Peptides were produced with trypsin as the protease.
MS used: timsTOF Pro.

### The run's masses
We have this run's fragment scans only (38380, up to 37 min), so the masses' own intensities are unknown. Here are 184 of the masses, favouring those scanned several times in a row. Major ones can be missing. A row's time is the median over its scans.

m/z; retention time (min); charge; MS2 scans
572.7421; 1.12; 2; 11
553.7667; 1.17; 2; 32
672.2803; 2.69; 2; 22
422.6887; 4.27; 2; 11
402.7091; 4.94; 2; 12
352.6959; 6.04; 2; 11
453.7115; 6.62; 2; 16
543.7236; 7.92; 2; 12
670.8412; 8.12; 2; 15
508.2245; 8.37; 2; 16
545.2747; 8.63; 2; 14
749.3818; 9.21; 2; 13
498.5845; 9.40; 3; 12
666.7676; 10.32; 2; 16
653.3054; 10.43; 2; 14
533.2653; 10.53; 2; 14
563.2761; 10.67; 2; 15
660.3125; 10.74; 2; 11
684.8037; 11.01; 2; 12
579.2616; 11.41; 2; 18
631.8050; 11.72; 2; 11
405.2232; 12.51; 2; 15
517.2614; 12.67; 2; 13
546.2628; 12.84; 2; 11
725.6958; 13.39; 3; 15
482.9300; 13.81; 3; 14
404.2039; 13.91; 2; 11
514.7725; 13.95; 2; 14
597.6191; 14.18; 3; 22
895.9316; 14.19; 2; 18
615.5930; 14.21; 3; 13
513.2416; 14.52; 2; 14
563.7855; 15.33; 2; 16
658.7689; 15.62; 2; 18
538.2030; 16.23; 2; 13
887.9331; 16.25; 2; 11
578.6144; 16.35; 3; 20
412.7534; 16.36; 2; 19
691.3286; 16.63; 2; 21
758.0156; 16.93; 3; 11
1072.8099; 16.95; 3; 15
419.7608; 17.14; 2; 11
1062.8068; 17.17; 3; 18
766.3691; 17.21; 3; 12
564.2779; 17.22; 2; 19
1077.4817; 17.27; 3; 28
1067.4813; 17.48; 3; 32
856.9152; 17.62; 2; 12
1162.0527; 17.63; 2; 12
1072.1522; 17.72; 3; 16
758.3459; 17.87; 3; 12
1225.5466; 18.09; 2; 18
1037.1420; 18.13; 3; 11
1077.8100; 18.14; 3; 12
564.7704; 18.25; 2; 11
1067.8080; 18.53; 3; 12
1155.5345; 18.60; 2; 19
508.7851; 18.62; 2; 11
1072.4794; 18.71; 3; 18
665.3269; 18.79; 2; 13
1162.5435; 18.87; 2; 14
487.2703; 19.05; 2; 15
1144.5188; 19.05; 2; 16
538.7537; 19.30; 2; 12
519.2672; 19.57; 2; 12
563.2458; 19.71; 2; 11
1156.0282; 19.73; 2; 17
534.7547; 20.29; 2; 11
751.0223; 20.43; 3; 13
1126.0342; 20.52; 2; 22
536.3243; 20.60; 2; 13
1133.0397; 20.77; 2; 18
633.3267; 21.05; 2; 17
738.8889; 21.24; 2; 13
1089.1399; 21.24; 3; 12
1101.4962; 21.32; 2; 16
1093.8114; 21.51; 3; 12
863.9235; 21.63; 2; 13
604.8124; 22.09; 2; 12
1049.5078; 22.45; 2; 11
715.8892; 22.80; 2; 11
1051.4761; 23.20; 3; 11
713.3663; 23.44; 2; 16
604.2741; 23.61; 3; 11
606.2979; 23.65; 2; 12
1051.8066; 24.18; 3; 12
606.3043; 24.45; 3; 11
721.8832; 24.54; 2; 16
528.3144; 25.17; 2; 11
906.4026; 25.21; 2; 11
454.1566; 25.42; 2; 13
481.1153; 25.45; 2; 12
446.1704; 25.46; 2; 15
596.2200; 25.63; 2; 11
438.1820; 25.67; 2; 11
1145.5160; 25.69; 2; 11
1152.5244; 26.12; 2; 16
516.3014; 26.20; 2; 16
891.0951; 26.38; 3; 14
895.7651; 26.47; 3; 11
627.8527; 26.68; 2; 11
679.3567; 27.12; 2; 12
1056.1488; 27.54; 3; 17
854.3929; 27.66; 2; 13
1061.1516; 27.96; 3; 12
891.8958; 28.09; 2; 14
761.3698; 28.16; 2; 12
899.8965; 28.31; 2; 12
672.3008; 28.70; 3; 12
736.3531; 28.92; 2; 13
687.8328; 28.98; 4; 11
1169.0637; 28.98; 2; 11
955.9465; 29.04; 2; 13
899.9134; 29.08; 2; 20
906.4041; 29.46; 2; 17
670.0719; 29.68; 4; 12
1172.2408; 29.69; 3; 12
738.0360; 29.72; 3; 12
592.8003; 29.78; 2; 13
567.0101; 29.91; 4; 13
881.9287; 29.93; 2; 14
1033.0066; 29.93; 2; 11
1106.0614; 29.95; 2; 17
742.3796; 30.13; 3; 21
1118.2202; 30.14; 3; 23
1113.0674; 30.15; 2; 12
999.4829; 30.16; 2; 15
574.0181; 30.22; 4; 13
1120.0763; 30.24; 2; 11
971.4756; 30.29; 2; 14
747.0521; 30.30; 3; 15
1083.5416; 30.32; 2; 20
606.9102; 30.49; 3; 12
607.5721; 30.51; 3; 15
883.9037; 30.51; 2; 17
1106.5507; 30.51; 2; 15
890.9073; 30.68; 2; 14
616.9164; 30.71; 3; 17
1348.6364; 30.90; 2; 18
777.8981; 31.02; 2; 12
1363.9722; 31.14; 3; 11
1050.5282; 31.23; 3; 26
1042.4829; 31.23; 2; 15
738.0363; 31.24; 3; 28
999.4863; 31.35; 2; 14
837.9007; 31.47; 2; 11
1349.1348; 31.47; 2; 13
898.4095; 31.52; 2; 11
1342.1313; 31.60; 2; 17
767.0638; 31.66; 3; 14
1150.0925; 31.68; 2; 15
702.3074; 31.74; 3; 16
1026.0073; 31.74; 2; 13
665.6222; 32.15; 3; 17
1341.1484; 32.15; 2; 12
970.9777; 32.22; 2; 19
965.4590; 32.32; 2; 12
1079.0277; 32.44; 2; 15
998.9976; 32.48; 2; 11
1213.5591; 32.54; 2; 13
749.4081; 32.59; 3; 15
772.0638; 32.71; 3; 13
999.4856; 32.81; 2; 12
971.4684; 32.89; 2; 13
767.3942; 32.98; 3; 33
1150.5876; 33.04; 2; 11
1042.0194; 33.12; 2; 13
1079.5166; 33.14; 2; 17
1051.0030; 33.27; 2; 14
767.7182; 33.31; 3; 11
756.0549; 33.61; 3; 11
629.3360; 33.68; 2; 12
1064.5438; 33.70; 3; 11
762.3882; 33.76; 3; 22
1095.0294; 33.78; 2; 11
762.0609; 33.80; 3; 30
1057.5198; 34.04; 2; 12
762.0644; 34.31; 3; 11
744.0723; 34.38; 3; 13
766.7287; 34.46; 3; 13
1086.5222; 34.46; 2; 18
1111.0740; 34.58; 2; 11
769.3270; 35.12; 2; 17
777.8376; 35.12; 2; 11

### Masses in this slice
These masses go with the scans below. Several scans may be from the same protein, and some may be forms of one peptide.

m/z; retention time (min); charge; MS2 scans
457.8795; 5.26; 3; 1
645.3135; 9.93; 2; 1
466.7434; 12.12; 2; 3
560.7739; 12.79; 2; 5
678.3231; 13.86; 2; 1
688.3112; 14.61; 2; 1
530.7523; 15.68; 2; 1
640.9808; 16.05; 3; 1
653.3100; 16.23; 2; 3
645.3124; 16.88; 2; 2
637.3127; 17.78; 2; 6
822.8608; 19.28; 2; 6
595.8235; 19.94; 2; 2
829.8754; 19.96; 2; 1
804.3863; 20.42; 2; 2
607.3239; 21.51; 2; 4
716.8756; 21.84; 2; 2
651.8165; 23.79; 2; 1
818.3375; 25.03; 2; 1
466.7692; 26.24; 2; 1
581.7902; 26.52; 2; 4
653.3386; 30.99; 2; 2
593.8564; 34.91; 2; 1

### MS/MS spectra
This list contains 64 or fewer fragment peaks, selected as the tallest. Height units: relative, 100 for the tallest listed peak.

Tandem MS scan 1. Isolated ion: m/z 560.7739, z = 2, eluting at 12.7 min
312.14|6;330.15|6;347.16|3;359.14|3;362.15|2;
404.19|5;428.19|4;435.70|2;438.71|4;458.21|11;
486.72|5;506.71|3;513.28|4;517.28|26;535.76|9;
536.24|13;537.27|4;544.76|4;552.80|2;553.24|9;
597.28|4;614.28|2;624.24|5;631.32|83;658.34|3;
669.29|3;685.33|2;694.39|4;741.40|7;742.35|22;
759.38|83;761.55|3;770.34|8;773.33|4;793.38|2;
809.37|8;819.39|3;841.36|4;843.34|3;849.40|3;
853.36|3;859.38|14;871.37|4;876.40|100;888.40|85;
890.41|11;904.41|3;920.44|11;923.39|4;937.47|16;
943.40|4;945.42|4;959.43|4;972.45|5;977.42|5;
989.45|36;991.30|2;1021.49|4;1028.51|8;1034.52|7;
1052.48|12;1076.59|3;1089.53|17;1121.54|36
Best candidate: ITM(ox)QNLNDR
Conf.: very weak
Alternative assignments: LTM(ox)QNLNDR (very weak)
The sequence fits with Ile and with Leu.
Interpreted peaks for the leading candidate:
* 404.19 = y3
* 517.28 = y4
* 614.28 = y5-NH3
* 631.32 = y5
* 742.35 = y6-NH3
* 759.38 = y6
* 888.40 = y7-H2O
* 989.45 = y8-H2O

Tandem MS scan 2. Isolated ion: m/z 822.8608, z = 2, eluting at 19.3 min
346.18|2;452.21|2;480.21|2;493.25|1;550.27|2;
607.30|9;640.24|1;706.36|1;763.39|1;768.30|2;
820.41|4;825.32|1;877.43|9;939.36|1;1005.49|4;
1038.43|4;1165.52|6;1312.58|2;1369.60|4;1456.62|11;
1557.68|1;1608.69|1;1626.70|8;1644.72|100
Best candidate: STSGFC(cam)QGGGVGGFGGGR
Conf.: very strong
Alternative assignments: nothing close
Interpreted peaks:
* 346.18 = y4
* 452.21 = a5
* 480.21 = b5
* 493.25 = y5
* 550.27 = y6
* 607.30 = y7
* 640.24 = b6
* 706.36 = y8
* 763.39 = y9
* 768.30 = b7
* 820.41 = y10
* 825.32 = b8
* 877.43 = y11
* 939.36 = b10
* 1005.49 = y12
* 1038.43 = b11
* 1165.52 = y13
* 1312.58 = y14
* 1369.60 = y15
* 1456.62 = y16
* 1557.68 = y17
* 1644.72 = precursor

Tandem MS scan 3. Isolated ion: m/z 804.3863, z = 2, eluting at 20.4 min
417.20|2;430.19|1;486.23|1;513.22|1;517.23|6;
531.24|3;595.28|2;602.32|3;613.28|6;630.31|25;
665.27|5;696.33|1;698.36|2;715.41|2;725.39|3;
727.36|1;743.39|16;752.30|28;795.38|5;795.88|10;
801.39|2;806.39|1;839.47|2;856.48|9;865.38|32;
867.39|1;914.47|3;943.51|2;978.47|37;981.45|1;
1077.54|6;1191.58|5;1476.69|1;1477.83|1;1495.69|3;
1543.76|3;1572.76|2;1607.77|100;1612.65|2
Best candidate: ISDTNVILSM(ox)DNNR
Conf.: strong
Alternative assignments: nothing close
Interpreted peaks:
* 417.20 = b4
* 430.19 = internal DTNV
* 531.24 = b5
* 602.32 = a6
* 613.28 = b6-NH3
* 630.31 = b6
* 665.27 = y5
* 715.41 = a7
* 725.39 = b7-H2O
* 743.39 = b7
* 752.30 = y6
* 795.38 = precursor-H2O++
* 795.88 = precursor-NH3++
* 801.39 = y7-CH4SO
* 856.48 = b8
* 865.38 = y7
* 914.47 = y8-CH4SO
* 943.51 = b9
* 978.47 = y8
* 1077.54 = y9
* 1191.58 = y10
* 1476.69 = y13-H2O
* 1607.77 = precursor

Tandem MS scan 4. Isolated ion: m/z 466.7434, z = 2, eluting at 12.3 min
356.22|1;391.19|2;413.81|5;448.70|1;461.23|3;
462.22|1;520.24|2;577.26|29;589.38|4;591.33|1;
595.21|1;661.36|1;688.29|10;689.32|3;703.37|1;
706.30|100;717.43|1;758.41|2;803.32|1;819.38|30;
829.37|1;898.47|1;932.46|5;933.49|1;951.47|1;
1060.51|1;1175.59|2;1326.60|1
Best candidate: LLEGEESR
Conf.: strong
Alternative assignments: nothing close
Interpreted peaks:
* 356.22 = b3
* 391.19 = y3
* 520.24 = y4
* 577.26 = y5
* 688.29 = y6-H2O
* 706.30 = y6
* 819.38 = y7

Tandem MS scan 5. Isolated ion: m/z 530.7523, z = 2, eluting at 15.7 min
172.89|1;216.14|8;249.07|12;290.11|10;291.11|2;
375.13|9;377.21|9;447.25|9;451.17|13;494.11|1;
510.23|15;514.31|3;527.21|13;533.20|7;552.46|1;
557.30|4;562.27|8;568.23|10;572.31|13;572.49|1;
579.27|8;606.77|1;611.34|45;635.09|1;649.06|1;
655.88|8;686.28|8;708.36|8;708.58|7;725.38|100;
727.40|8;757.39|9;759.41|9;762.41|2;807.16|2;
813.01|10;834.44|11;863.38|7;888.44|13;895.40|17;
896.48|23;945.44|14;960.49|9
Best candidate: DGYNYTLSK
Conf.: moderate
Alternative assignments: nothing close
Interpreted peaks:
* 216.14 = y2-H2O
* 611.34 = y5
* 708.36 = y6-NH3
* 725.38 = y6
* 888.44 = y7

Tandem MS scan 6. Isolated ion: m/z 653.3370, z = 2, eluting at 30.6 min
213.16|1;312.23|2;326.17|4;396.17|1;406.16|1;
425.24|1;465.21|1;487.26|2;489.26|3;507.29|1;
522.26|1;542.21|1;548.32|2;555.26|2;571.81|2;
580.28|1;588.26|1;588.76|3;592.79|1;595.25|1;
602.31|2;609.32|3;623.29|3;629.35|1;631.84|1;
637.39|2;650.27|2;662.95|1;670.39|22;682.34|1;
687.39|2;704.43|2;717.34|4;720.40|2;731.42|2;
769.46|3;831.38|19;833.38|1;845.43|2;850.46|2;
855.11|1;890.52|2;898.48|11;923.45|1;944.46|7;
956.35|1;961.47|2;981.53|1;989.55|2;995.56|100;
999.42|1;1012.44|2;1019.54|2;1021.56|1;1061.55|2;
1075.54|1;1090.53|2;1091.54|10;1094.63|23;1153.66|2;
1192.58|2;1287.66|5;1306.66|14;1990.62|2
Best candidate: LTFINDLC(cam)GPR
Conf.: strong
Alternative assignments: nothing close
Interpreted peaks:
* 602.31 = y5
* 717.34 = y6
* 831.38 = y7
* 944.46 = y8
* 1091.54 = y9
* 1192.58 = y10

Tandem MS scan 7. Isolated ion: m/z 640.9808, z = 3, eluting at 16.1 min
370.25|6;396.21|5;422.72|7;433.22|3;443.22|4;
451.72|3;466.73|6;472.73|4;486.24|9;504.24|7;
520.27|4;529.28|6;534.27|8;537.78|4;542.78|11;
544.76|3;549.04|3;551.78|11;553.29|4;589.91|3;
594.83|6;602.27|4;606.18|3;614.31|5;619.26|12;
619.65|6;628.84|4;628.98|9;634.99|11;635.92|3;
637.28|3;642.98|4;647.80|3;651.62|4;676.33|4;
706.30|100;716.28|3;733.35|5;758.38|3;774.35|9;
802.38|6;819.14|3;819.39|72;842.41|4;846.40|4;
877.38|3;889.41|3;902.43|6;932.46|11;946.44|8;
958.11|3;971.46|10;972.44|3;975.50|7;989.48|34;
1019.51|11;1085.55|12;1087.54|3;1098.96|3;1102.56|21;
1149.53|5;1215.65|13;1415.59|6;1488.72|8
Best candidate: KQIEQM(ox)QSLISDAEER
Conf.: very strong
Alternative assignments: nothing close
Interpreted peaks:
* 370.25 = b3
* 443.22 = b7-NH3++
* 451.72 = b7++
* 466.73 = y8++
* 486.24 = b8-H2O++
* 504.24 = y4
* 542.78 = b9-H2O++
* 551.78 = b9++
* 619.26 = y5
* 619.65 = precursor-CH4SO+++
* 634.99 = precursor-H2O+++
* 647.80 = y11++
* 706.30 = y6
* 819.39 = y7
* 902.43 = b7
* 932.46 = y8
* 971.46 = b8-H2O
* 972.44 = b8-NH3
* 989.48 = b8
* 1019.51 = y9
* 1085.55 = b9-NH3
* 1102.56 = b9
* 1215.65 = b10
* 1488.72 = b13

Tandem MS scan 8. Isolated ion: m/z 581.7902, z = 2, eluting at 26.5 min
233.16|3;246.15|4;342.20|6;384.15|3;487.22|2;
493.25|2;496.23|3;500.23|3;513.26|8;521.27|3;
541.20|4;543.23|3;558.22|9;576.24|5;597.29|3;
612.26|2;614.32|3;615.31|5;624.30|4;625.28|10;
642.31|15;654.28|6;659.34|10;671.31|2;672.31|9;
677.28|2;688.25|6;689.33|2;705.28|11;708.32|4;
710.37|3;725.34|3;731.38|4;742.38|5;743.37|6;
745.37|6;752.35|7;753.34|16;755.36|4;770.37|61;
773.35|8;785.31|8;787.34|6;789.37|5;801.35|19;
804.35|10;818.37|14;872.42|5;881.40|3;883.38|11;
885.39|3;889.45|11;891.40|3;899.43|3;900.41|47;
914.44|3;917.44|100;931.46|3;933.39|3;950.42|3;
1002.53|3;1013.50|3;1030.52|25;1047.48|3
Best candidate: VLEGNEQFIN
Conf.: very strong
Alternative assignments: nothing close
From: Trypsin (P00761, Sus scrofa), a common contaminant
Interpreted peaks:
* 246.15 = y2
* 342.20 = b3
* 521.27 = y4
* 614.32 = a6
* 624.30 = b6-H2O
* 625.28 = b6-NH3
* 642.31 = b6
* 753.34 = b7-NH3
* 770.37 = b7
* 804.35 = y7-NH3
* 899.43 = b8-H2O
* 900.41 = b8-NH3
* 917.44 = b8
* 933.39 = y8-NH3
* 950.42 = y8
* 1002.53 = a9
* 1013.50 = b9-NH3
* 1030.52 = b9

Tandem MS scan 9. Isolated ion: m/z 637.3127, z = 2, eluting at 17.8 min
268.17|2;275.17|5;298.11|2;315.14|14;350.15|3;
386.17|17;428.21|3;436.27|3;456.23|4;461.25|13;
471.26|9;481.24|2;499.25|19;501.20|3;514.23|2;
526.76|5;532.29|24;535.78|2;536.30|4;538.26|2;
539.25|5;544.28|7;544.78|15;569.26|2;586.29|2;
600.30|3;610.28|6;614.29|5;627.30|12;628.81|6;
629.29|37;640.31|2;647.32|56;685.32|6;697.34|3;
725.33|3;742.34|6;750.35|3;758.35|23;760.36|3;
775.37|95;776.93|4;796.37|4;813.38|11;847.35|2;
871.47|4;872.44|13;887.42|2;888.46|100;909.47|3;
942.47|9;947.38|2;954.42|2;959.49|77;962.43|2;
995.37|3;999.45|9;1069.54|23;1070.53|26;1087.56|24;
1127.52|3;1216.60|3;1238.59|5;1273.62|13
Best candidate: GEQALQDAWQK
Conf.: very strong
Alternative assignments: nothing close
Interpreted peaks:
* 275.17 = y2
* 298.11 = b3-NH3
* 315.14 = b3
* 386.17 = b4
* 461.25 = y3
* 481.24 = b5-H2O
* 499.25 = b5
* 532.29 = y4
* 544.28 = y9++
* 610.28 = b6-NH3
* 627.30 = b6
* 628.81 = precursor-NH3++
* 647.32 = y5
* 742.34 = b7
* 758.35 = y6-NH3
* 775.37 = y6
* 813.38 = b8
* 888.46 = y7
* 942.47 = y8-NH3
* 959.49 = y8
* 999.45 = b9
* 1069.54 = y9-H2O
* 1070.53 = y9-NH3
* 1087.56 = y9
* 1127.52 = b10
* 1216.60 = y10
* 1273.62 = precursor

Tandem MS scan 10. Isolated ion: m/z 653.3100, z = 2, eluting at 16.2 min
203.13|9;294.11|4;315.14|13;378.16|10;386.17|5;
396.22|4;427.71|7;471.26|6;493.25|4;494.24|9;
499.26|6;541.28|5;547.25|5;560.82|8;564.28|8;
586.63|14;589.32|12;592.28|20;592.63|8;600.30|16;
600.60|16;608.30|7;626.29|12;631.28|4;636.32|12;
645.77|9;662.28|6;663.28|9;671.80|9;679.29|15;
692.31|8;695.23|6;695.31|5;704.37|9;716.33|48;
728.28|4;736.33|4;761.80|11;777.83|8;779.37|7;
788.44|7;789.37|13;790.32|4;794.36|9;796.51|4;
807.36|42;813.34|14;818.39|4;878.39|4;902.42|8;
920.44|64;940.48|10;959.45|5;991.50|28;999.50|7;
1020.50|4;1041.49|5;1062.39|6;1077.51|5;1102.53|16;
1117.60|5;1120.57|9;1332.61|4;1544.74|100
Against scan 9, the neutral mass is about 31.99 Da heavier. Recurring here: that scan's b3, b4 and b5. Shifted by that mass: that scan's y4 to 564.28, y6 to 807.36, y7 to 920.44, y8 to 991.50.
Best candidate: GEQALQDAW(diox)QK
Conf.: strong
Alternative assignments: nothing close
Interpreted peaks:
* 315.14 = b3
* 386.17 = b4
* 471.26 = a5
* 499.26 = b5
* 547.25 = y4-NH3
* 564.28 = y4
* 662.28 = y5-NH3
* 679.29 = y5
* 789.37 = y6-H2O
* 790.32 = y6-NH3
* 807.36 = y6
* 902.42 = y7-H2O
* 920.44 = y7
* 991.50 = y8
* 1102.53 = y9-NH3

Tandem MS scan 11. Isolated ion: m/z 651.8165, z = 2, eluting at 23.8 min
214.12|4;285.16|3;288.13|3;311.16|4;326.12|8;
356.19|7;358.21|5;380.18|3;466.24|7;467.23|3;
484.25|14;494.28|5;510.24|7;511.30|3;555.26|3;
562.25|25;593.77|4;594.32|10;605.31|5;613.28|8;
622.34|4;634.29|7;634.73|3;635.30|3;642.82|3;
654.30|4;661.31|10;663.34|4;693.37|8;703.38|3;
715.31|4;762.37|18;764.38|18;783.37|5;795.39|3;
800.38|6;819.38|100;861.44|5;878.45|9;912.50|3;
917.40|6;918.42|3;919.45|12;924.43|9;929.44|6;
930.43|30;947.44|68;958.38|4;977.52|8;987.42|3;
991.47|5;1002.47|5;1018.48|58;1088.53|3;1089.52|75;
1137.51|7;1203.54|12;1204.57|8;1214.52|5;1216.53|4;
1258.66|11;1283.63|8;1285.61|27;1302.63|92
Best candidate: GNIAQM(ox)YHAPGK
Conf.: weak
Alternative assignments: nothing close
Interpreted peaks:
* 285.16 = b3
* 356.19 = b4
* 466.24 = b5-H2O
* 467.23 = b5-NH3
* 484.25 = b5
* 613.28 = b6-H2O
* 642.82 = precursor-H2O++
* 819.38 = y7
* 930.43 = y8-NH3
* 947.44 = y8
* 1002.47 = b9
* 1018.48 = y9
* 1302.63 = precursor

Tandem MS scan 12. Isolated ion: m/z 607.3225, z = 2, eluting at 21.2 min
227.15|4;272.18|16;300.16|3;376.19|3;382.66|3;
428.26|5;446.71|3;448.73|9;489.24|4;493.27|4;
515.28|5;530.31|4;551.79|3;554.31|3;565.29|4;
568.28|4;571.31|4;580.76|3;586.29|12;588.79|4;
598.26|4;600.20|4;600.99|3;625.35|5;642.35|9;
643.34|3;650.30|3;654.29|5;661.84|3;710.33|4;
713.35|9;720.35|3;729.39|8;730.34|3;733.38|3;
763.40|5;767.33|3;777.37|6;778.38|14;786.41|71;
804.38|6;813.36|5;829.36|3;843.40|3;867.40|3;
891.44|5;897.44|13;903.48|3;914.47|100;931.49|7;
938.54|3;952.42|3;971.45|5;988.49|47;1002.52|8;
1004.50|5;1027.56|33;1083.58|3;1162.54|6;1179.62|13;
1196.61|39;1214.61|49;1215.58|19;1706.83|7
Best candidate: WLQGSQELPR
Conf.: strong
Alternative assignments: nothing close
Interpreted peaks:
* 272.18 = y2
* 448.73 = y8-H2O++
* 642.35 = y5
* 729.39 = y6
* 786.41 = y7
* 897.44 = y8-NH3
* 914.47 = y8
* 1027.56 = y9

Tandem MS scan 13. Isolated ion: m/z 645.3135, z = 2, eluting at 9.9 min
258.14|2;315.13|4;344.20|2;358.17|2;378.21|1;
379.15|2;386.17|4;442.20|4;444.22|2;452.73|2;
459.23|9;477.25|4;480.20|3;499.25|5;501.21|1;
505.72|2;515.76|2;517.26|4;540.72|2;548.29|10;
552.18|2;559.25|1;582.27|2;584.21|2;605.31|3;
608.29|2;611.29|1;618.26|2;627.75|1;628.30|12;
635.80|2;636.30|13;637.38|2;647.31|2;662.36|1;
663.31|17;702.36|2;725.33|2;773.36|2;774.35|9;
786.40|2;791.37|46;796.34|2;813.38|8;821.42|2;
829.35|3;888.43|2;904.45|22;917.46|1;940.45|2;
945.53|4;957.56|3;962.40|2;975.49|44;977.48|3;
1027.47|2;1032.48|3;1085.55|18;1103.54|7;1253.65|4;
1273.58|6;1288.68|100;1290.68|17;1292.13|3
Compared with scan 9, this peptide measures about 16.00 Da heavier. Recurring here: that scan's b3, b4, b5 and b8. Moved by the same mass: scan 9's y3 to 477.25, y4 to 548.29, y5 to 663.31, y6 to 791.37, y7 to 904.45.
Best candidate: GEQALQDAW(ox)QK
Conf.: moderate
Alternative assignments: nothing close
Interpreted peaks:
* 315.13 = b3
* 386.17 = b4
* 452.73 = y7++
* 459.23 = y3-H2O
* 477.25 = y3
* 499.25 = b5
* 548.29 = y4
* 608.29 = y10-NH3++
* 636.30 = precursor-H2O++
* 663.31 = y5
* 773.36 = y6-H2O
* 791.37 = y6
* 796.34 = b8-NH3
* 813.38 = b8
* 904.45 = y7
* 975.49 = y8
* 1103.54 = y9

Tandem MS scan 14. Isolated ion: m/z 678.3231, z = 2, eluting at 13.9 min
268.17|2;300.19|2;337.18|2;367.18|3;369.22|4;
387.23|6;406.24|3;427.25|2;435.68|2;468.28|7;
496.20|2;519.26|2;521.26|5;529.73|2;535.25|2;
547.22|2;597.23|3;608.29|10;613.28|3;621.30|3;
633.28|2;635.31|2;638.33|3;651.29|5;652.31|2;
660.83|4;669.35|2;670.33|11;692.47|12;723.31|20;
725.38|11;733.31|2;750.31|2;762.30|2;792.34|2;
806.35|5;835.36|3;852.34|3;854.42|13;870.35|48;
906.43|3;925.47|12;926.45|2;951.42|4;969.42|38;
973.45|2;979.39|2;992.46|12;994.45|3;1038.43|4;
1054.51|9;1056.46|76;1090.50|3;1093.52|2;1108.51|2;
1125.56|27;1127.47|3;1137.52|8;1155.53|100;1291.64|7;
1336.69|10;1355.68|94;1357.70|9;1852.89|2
Best candidate: SIVSVM(ox)DSDTTGK
Conf.: very strong
Alternative assignments: nothing close
Interpreted peaks:
* 300.19 = b3
* 369.22 = b4-H2O
* 387.23 = b4
* 406.24 = y4
* 435.68 = y8++
* 468.28 = b5-H2O
* 521.26 = y5
* 608.29 = y6
* 723.31 = y7
* 806.35 = y8-CH4SO
* 852.34 = y8-H2O
* 870.35 = y8
* 951.42 = y9-H2O
* 969.42 = y9
* 992.46 = y10-CH4SO
* 1038.43 = y10-H2O
* 1056.46 = y10
* 1137.52 = y11-H2O
* 1155.53 = y11

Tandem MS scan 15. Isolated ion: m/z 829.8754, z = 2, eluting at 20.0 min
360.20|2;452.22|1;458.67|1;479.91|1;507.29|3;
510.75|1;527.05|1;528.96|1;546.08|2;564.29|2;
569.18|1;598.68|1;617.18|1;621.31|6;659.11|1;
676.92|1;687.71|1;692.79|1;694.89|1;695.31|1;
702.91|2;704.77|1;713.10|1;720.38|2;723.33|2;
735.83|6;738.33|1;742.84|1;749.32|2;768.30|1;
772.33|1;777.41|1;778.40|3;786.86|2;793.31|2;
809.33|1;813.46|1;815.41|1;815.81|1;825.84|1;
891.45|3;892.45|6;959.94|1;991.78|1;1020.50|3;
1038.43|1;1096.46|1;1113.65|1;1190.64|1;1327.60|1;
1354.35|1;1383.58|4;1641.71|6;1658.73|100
Best candidate: STSGFC(cam)QGGGVGGFGGGR(me)
Conf.: very weak
Alternative assignments: nothing close
Interpreted peaks:
* 360.20 = y4
* 564.29 = y6
* 621.31 = y7
* 720.38 = y8
* 735.83 = y16++
* 768.30 = b7
* 777.41 = y9
* 891.45 = y11
* 1038.43 = b11
* 1658.73 = precursor

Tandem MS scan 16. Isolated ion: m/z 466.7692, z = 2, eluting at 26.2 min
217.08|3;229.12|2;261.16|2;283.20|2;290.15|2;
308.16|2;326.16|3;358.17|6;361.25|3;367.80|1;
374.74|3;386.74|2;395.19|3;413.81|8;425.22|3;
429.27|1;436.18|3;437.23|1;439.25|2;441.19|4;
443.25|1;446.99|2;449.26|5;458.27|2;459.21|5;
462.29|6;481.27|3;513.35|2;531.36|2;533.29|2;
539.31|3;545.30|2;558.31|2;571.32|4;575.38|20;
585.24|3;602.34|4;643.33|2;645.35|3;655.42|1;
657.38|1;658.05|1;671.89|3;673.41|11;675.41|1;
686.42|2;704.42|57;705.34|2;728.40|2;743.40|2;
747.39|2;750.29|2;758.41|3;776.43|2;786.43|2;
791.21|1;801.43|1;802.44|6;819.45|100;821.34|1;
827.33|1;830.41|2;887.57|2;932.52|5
Best candidate: IDETLTIK
Conf.: strong
Alternative assignments: nothing close
Interpreted peaks:
* 229.12 = b2
* 361.25 = y3
* 429.27 = internal TLTI
* 459.21 = b4
* 575.38 = y5
* 704.42 = y6
* 786.43 = b7
* 801.43 = y7-H2O
* 819.45 = y7

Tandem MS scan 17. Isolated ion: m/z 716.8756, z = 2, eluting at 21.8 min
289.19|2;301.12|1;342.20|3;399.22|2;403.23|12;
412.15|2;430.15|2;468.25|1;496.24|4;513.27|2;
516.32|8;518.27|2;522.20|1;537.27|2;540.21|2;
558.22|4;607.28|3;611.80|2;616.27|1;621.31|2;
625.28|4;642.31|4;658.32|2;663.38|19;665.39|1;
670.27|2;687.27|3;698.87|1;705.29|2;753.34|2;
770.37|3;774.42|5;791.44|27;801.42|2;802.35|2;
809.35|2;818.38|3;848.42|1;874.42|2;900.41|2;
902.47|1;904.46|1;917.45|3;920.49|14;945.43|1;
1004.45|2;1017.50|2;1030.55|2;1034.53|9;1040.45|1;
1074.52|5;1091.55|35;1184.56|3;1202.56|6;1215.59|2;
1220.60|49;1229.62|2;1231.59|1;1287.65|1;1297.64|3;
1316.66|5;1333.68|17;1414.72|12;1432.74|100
Relative to scan 8, the neutral mass is about 270.17 Da heavier. The peaks in common include that scan's b3, b6, b7 and b8. Shifted by that mass: that scan's y2 to 516.32 (y5 here), y4 to 791.44 (y7 here), y8 to 1220.60 (y11 here).
Best candidate: VLEGNEQFINAAK
Conf.: very strong
Alternative assignments: nothing close
From: Trypsin (P00761, Sus scrofa), a common contaminant
Interpreted peaks:
* 289.19 = y3
* 342.20 = b3
* 399.22 = b4
* 403.23 = y4
* 496.24 = b5-NH3
* 513.27 = b5
* 516.32 = y5
* 537.27 = y10-H2O++
* 625.28 = b6-NH3
* 642.31 = b6
* 663.38 = y6
* 753.34 = b7-NH3
* 770.37 = b7
* 774.42 = y7-NH3
* 791.44 = y7
* 900.41 = b8-NH3
* 902.47 = y8-H2O
* 917.45 = b8
* 920.49 = y8
* 1017.50 = y9-NH3
* 1034.53 = y9
* 1074.52 = y10-NH3
* 1091.55 = y10
* 1215.59 = b11
* 1220.60 = y11
* 1316.66 = y12-NH3
* 1333.68 = y12
* 1432.74 = precursor

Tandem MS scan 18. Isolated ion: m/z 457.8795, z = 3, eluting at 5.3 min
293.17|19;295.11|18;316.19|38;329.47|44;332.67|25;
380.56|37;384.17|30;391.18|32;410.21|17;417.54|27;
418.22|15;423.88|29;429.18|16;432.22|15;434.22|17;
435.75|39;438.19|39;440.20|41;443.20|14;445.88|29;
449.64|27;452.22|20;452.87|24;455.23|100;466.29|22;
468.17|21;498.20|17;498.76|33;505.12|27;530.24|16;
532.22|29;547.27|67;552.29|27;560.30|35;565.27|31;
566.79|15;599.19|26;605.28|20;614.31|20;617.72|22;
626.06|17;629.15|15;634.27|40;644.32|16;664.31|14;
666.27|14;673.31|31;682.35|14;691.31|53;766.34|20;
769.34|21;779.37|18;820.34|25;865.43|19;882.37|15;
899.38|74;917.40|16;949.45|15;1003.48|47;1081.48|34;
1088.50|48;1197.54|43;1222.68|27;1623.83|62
Best candidate: YKYPEGSDQER
Conf.: moderate
Alternative assignments: nothing close
Interpreted peaks:
* 432.22 = y3
* 455.23 = b3
* 532.22 = y9-NH3++
* 552.29 = b4
* 634.27 = y5
* 664.31 = b5-NH3
* 691.31 = y6
* 820.34 = y7
* 899.38 = y8-H2O
* 917.40 = y8

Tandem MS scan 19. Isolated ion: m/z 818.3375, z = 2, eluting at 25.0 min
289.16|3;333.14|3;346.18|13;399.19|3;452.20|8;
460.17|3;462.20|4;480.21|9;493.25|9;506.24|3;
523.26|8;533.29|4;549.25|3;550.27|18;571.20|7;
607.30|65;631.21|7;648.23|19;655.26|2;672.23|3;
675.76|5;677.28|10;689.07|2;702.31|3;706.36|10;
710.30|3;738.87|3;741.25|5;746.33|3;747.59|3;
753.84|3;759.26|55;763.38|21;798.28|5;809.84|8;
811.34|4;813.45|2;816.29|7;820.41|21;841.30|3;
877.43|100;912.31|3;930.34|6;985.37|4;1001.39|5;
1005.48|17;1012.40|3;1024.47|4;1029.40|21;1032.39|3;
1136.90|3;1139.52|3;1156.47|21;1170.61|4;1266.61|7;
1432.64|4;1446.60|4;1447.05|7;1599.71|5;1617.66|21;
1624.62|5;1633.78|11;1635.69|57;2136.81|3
Against scan 2, this peptide measures about 9.05 Da lighter. Shared peaks include scan 2's y5, y6, y7, y8, y9, y10, y11 and y12. Shifted by that mass: scan 2's b6 to 631.21, b7 to 759.26, b8 to 816.29, b11 to 1029.40, y13 to 1156.47.
Best candidate: STSGFC(triox)QGGGVGGFGGGR
Conf.: strong
Alternative assignments: nothing close
Interpreted peaks:
* 289.16 = y3
* 333.14 = b4
* 346.18 = y4
* 462.20 = b5-H2O
* 480.21 = b5
* 493.25 = y5
* 550.27 = y6
* 607.30 = y7
* 631.21 = b6
* 706.36 = y8
* 741.25 = b7-H2O
* 759.26 = b7
* 763.38 = y9
* 798.28 = b8-H2O
* 809.84 = precursor-NH3++
* 816.29 = b8
* 820.41 = y10
* 877.43 = y11
* 912.31 = b10-H2O
* 1005.48 = y12
* 1029.40 = b11
* 1156.47 = y13

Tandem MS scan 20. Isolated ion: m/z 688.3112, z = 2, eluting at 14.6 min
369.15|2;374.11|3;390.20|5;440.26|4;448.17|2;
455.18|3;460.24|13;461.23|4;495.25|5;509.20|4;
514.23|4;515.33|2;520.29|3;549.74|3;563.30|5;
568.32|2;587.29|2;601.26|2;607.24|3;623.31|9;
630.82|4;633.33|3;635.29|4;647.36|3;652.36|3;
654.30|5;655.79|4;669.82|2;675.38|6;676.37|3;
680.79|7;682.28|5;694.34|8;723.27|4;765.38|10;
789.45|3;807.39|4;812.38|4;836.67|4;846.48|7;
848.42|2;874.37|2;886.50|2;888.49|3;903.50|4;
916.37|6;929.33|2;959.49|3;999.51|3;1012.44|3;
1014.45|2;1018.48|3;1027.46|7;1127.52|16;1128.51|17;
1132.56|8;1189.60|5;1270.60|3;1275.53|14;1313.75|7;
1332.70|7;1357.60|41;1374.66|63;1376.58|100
Best candidate: TFTC(cam)TAAYPESK
Conf.: moderate
Alternative assignments: nothing close
Interpreted peaks:
* 460.24 = y4
* 623.31 = y5
* 682.28 = b6
* 694.34 = y6
* 765.38 = y7
* 848.42 = y8-H2O
* 1127.52 = y10
* 1128.51 = y10 isotope

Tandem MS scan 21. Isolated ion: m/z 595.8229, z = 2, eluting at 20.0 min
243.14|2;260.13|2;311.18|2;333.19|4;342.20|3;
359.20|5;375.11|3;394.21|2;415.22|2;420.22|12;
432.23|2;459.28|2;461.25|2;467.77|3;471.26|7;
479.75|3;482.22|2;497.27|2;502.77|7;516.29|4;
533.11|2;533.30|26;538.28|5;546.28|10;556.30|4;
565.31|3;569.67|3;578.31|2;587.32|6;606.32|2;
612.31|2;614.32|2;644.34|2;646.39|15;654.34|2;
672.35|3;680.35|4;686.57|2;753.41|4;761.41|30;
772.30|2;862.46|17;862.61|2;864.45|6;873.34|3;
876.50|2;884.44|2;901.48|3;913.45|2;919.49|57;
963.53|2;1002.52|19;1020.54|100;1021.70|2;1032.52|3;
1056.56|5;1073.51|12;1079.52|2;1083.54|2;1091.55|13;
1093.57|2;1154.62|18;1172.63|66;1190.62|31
Best candidate: VATGTDLLSGTR
Conf.: very strong
Alternative assignments: nothing close
Interpreted peaks:
* 333.19 = y3
* 342.20 = internal DLL
* 420.22 = y4
* 533.30 = y5
* 546.28 = y11++
* 587.32 = precursor-NH3++
* 646.39 = y6
* 753.41 = b8-H2O
* 761.41 = y7
* 862.46 = y8
* 901.48 = y9-H2O
* 919.49 = y9
* 1002.52 = y10-H2O
* 1020.54 = y10
* 1091.55 = y11

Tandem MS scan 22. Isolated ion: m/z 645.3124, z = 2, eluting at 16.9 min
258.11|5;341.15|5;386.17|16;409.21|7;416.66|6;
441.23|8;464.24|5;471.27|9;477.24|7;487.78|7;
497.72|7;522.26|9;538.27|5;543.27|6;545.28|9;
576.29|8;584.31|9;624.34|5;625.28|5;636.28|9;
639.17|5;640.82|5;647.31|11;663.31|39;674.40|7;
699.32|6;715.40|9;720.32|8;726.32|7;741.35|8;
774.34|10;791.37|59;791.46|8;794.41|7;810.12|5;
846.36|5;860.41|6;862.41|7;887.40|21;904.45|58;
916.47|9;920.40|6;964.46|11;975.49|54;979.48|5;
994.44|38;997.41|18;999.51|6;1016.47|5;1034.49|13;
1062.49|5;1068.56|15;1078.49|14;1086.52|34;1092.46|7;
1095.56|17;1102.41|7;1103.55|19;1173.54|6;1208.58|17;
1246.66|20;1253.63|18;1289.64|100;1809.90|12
Relative to scan 9, the neutral mass is about 16.00 Da heavier. The peaks in common include that scan's b4. Shifted by that mass: scan 9's y5 to 663.31, y6 to 791.37, y7 to 904.45, y8 to 975.49, y9 to 1103.55.
Best candidate: GEQALQDAW(ox)QK
Conf.: moderate
Alternative assignments: nothing close
Interpreted peaks:
* 386.17 = b4
* 543.27 = y9-H2O++
* 663.31 = y5
* 774.34 = y6-NH3
* 791.37 = y6
* 904.45 = y7
* 975.49 = y8
* 1086.52 = y9-NH3
* 1103.55 = y9

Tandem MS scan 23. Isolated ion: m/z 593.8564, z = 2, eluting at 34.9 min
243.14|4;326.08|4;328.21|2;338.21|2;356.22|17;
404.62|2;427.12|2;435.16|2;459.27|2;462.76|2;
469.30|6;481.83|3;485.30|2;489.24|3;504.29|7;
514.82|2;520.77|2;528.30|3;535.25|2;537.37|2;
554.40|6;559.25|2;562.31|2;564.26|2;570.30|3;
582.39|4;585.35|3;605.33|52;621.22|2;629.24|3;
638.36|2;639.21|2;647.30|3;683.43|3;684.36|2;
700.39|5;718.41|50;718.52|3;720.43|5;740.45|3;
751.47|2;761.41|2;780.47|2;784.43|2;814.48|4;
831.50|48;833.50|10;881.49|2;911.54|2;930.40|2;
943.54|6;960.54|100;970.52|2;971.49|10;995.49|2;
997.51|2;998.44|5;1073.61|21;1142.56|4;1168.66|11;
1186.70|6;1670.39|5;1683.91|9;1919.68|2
Best candidate: ILELLTEVTR
Conf.: very strong
Alternative assignments: nothing close
Interpreted peaks:
* 338.21 = b3-H2O
* 356.22 = b3
* 469.30 = b4
* 504.29 = y4
* 582.39 = b5
* 585.35 = precursor-NH3++
* 605.33 = y5
* 683.43 = b6
* 700.39 = y6-H2O
* 718.41 = y6
* 831.50 = y7
* 911.54 = b8
* 960.54 = y8
* 1073.61 = y9
* 1186.70 = precursor

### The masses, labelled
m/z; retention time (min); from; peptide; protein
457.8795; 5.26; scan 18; YKYPEGSDQER (uncertain); -
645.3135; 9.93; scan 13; GEQALQDAW(ox)QK (uncertain); -
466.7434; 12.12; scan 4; LLEGEESR; -
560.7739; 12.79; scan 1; ITM(ox)QNLNDR (only a guess); -
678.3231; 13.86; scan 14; SIVSVM(ox)DSDTTGK; -
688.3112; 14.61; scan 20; TFTC(cam)TAAYPESK (uncertain); -
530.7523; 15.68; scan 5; DGYNYTLSK (uncertain); -
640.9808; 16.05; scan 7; KQIEQM(ox)QSLISDAEER; -
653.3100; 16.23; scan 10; GEQALQDAW(diox)QK; -
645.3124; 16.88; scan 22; GEQALQDAW(ox)QK (uncertain); -
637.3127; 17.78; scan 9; GEQALQDAWQK; -
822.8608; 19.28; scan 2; STSGFC(cam)QGGGVGGFGGGR; -
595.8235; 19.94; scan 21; VATGTDLLSGTR; -
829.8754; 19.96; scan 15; STSGFC(cam)QGGGVGGFGGGR(me) (only a guess); -
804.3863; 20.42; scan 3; ISDTNVILSM(ox)DNNR; -
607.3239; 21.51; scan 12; WLQGSQELPR; -
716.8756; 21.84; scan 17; VLEGNEQFINAAK; Trypsin (P00761) of Sus scrofa, a contaminant
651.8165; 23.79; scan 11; GNIAQM(ox)YHAPGK (uncertain); -
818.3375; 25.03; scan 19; STSGFC(triox)QGGGVGGFGGGR; -
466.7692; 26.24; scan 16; IDETLTIK; -
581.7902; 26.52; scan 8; VLEGNEQFIN; Trypsin (P00761) of Sus scrofa, a contaminant
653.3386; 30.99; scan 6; LTFINDLC(cam)GPR; -
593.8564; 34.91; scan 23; ILELLTEVTR; -

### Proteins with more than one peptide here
- Scans 8 and 17: 2 peptides of Trypsin (P00761, Sus scrofa), a common contaminant. These scans cover residues 65-77 of its 231 residues.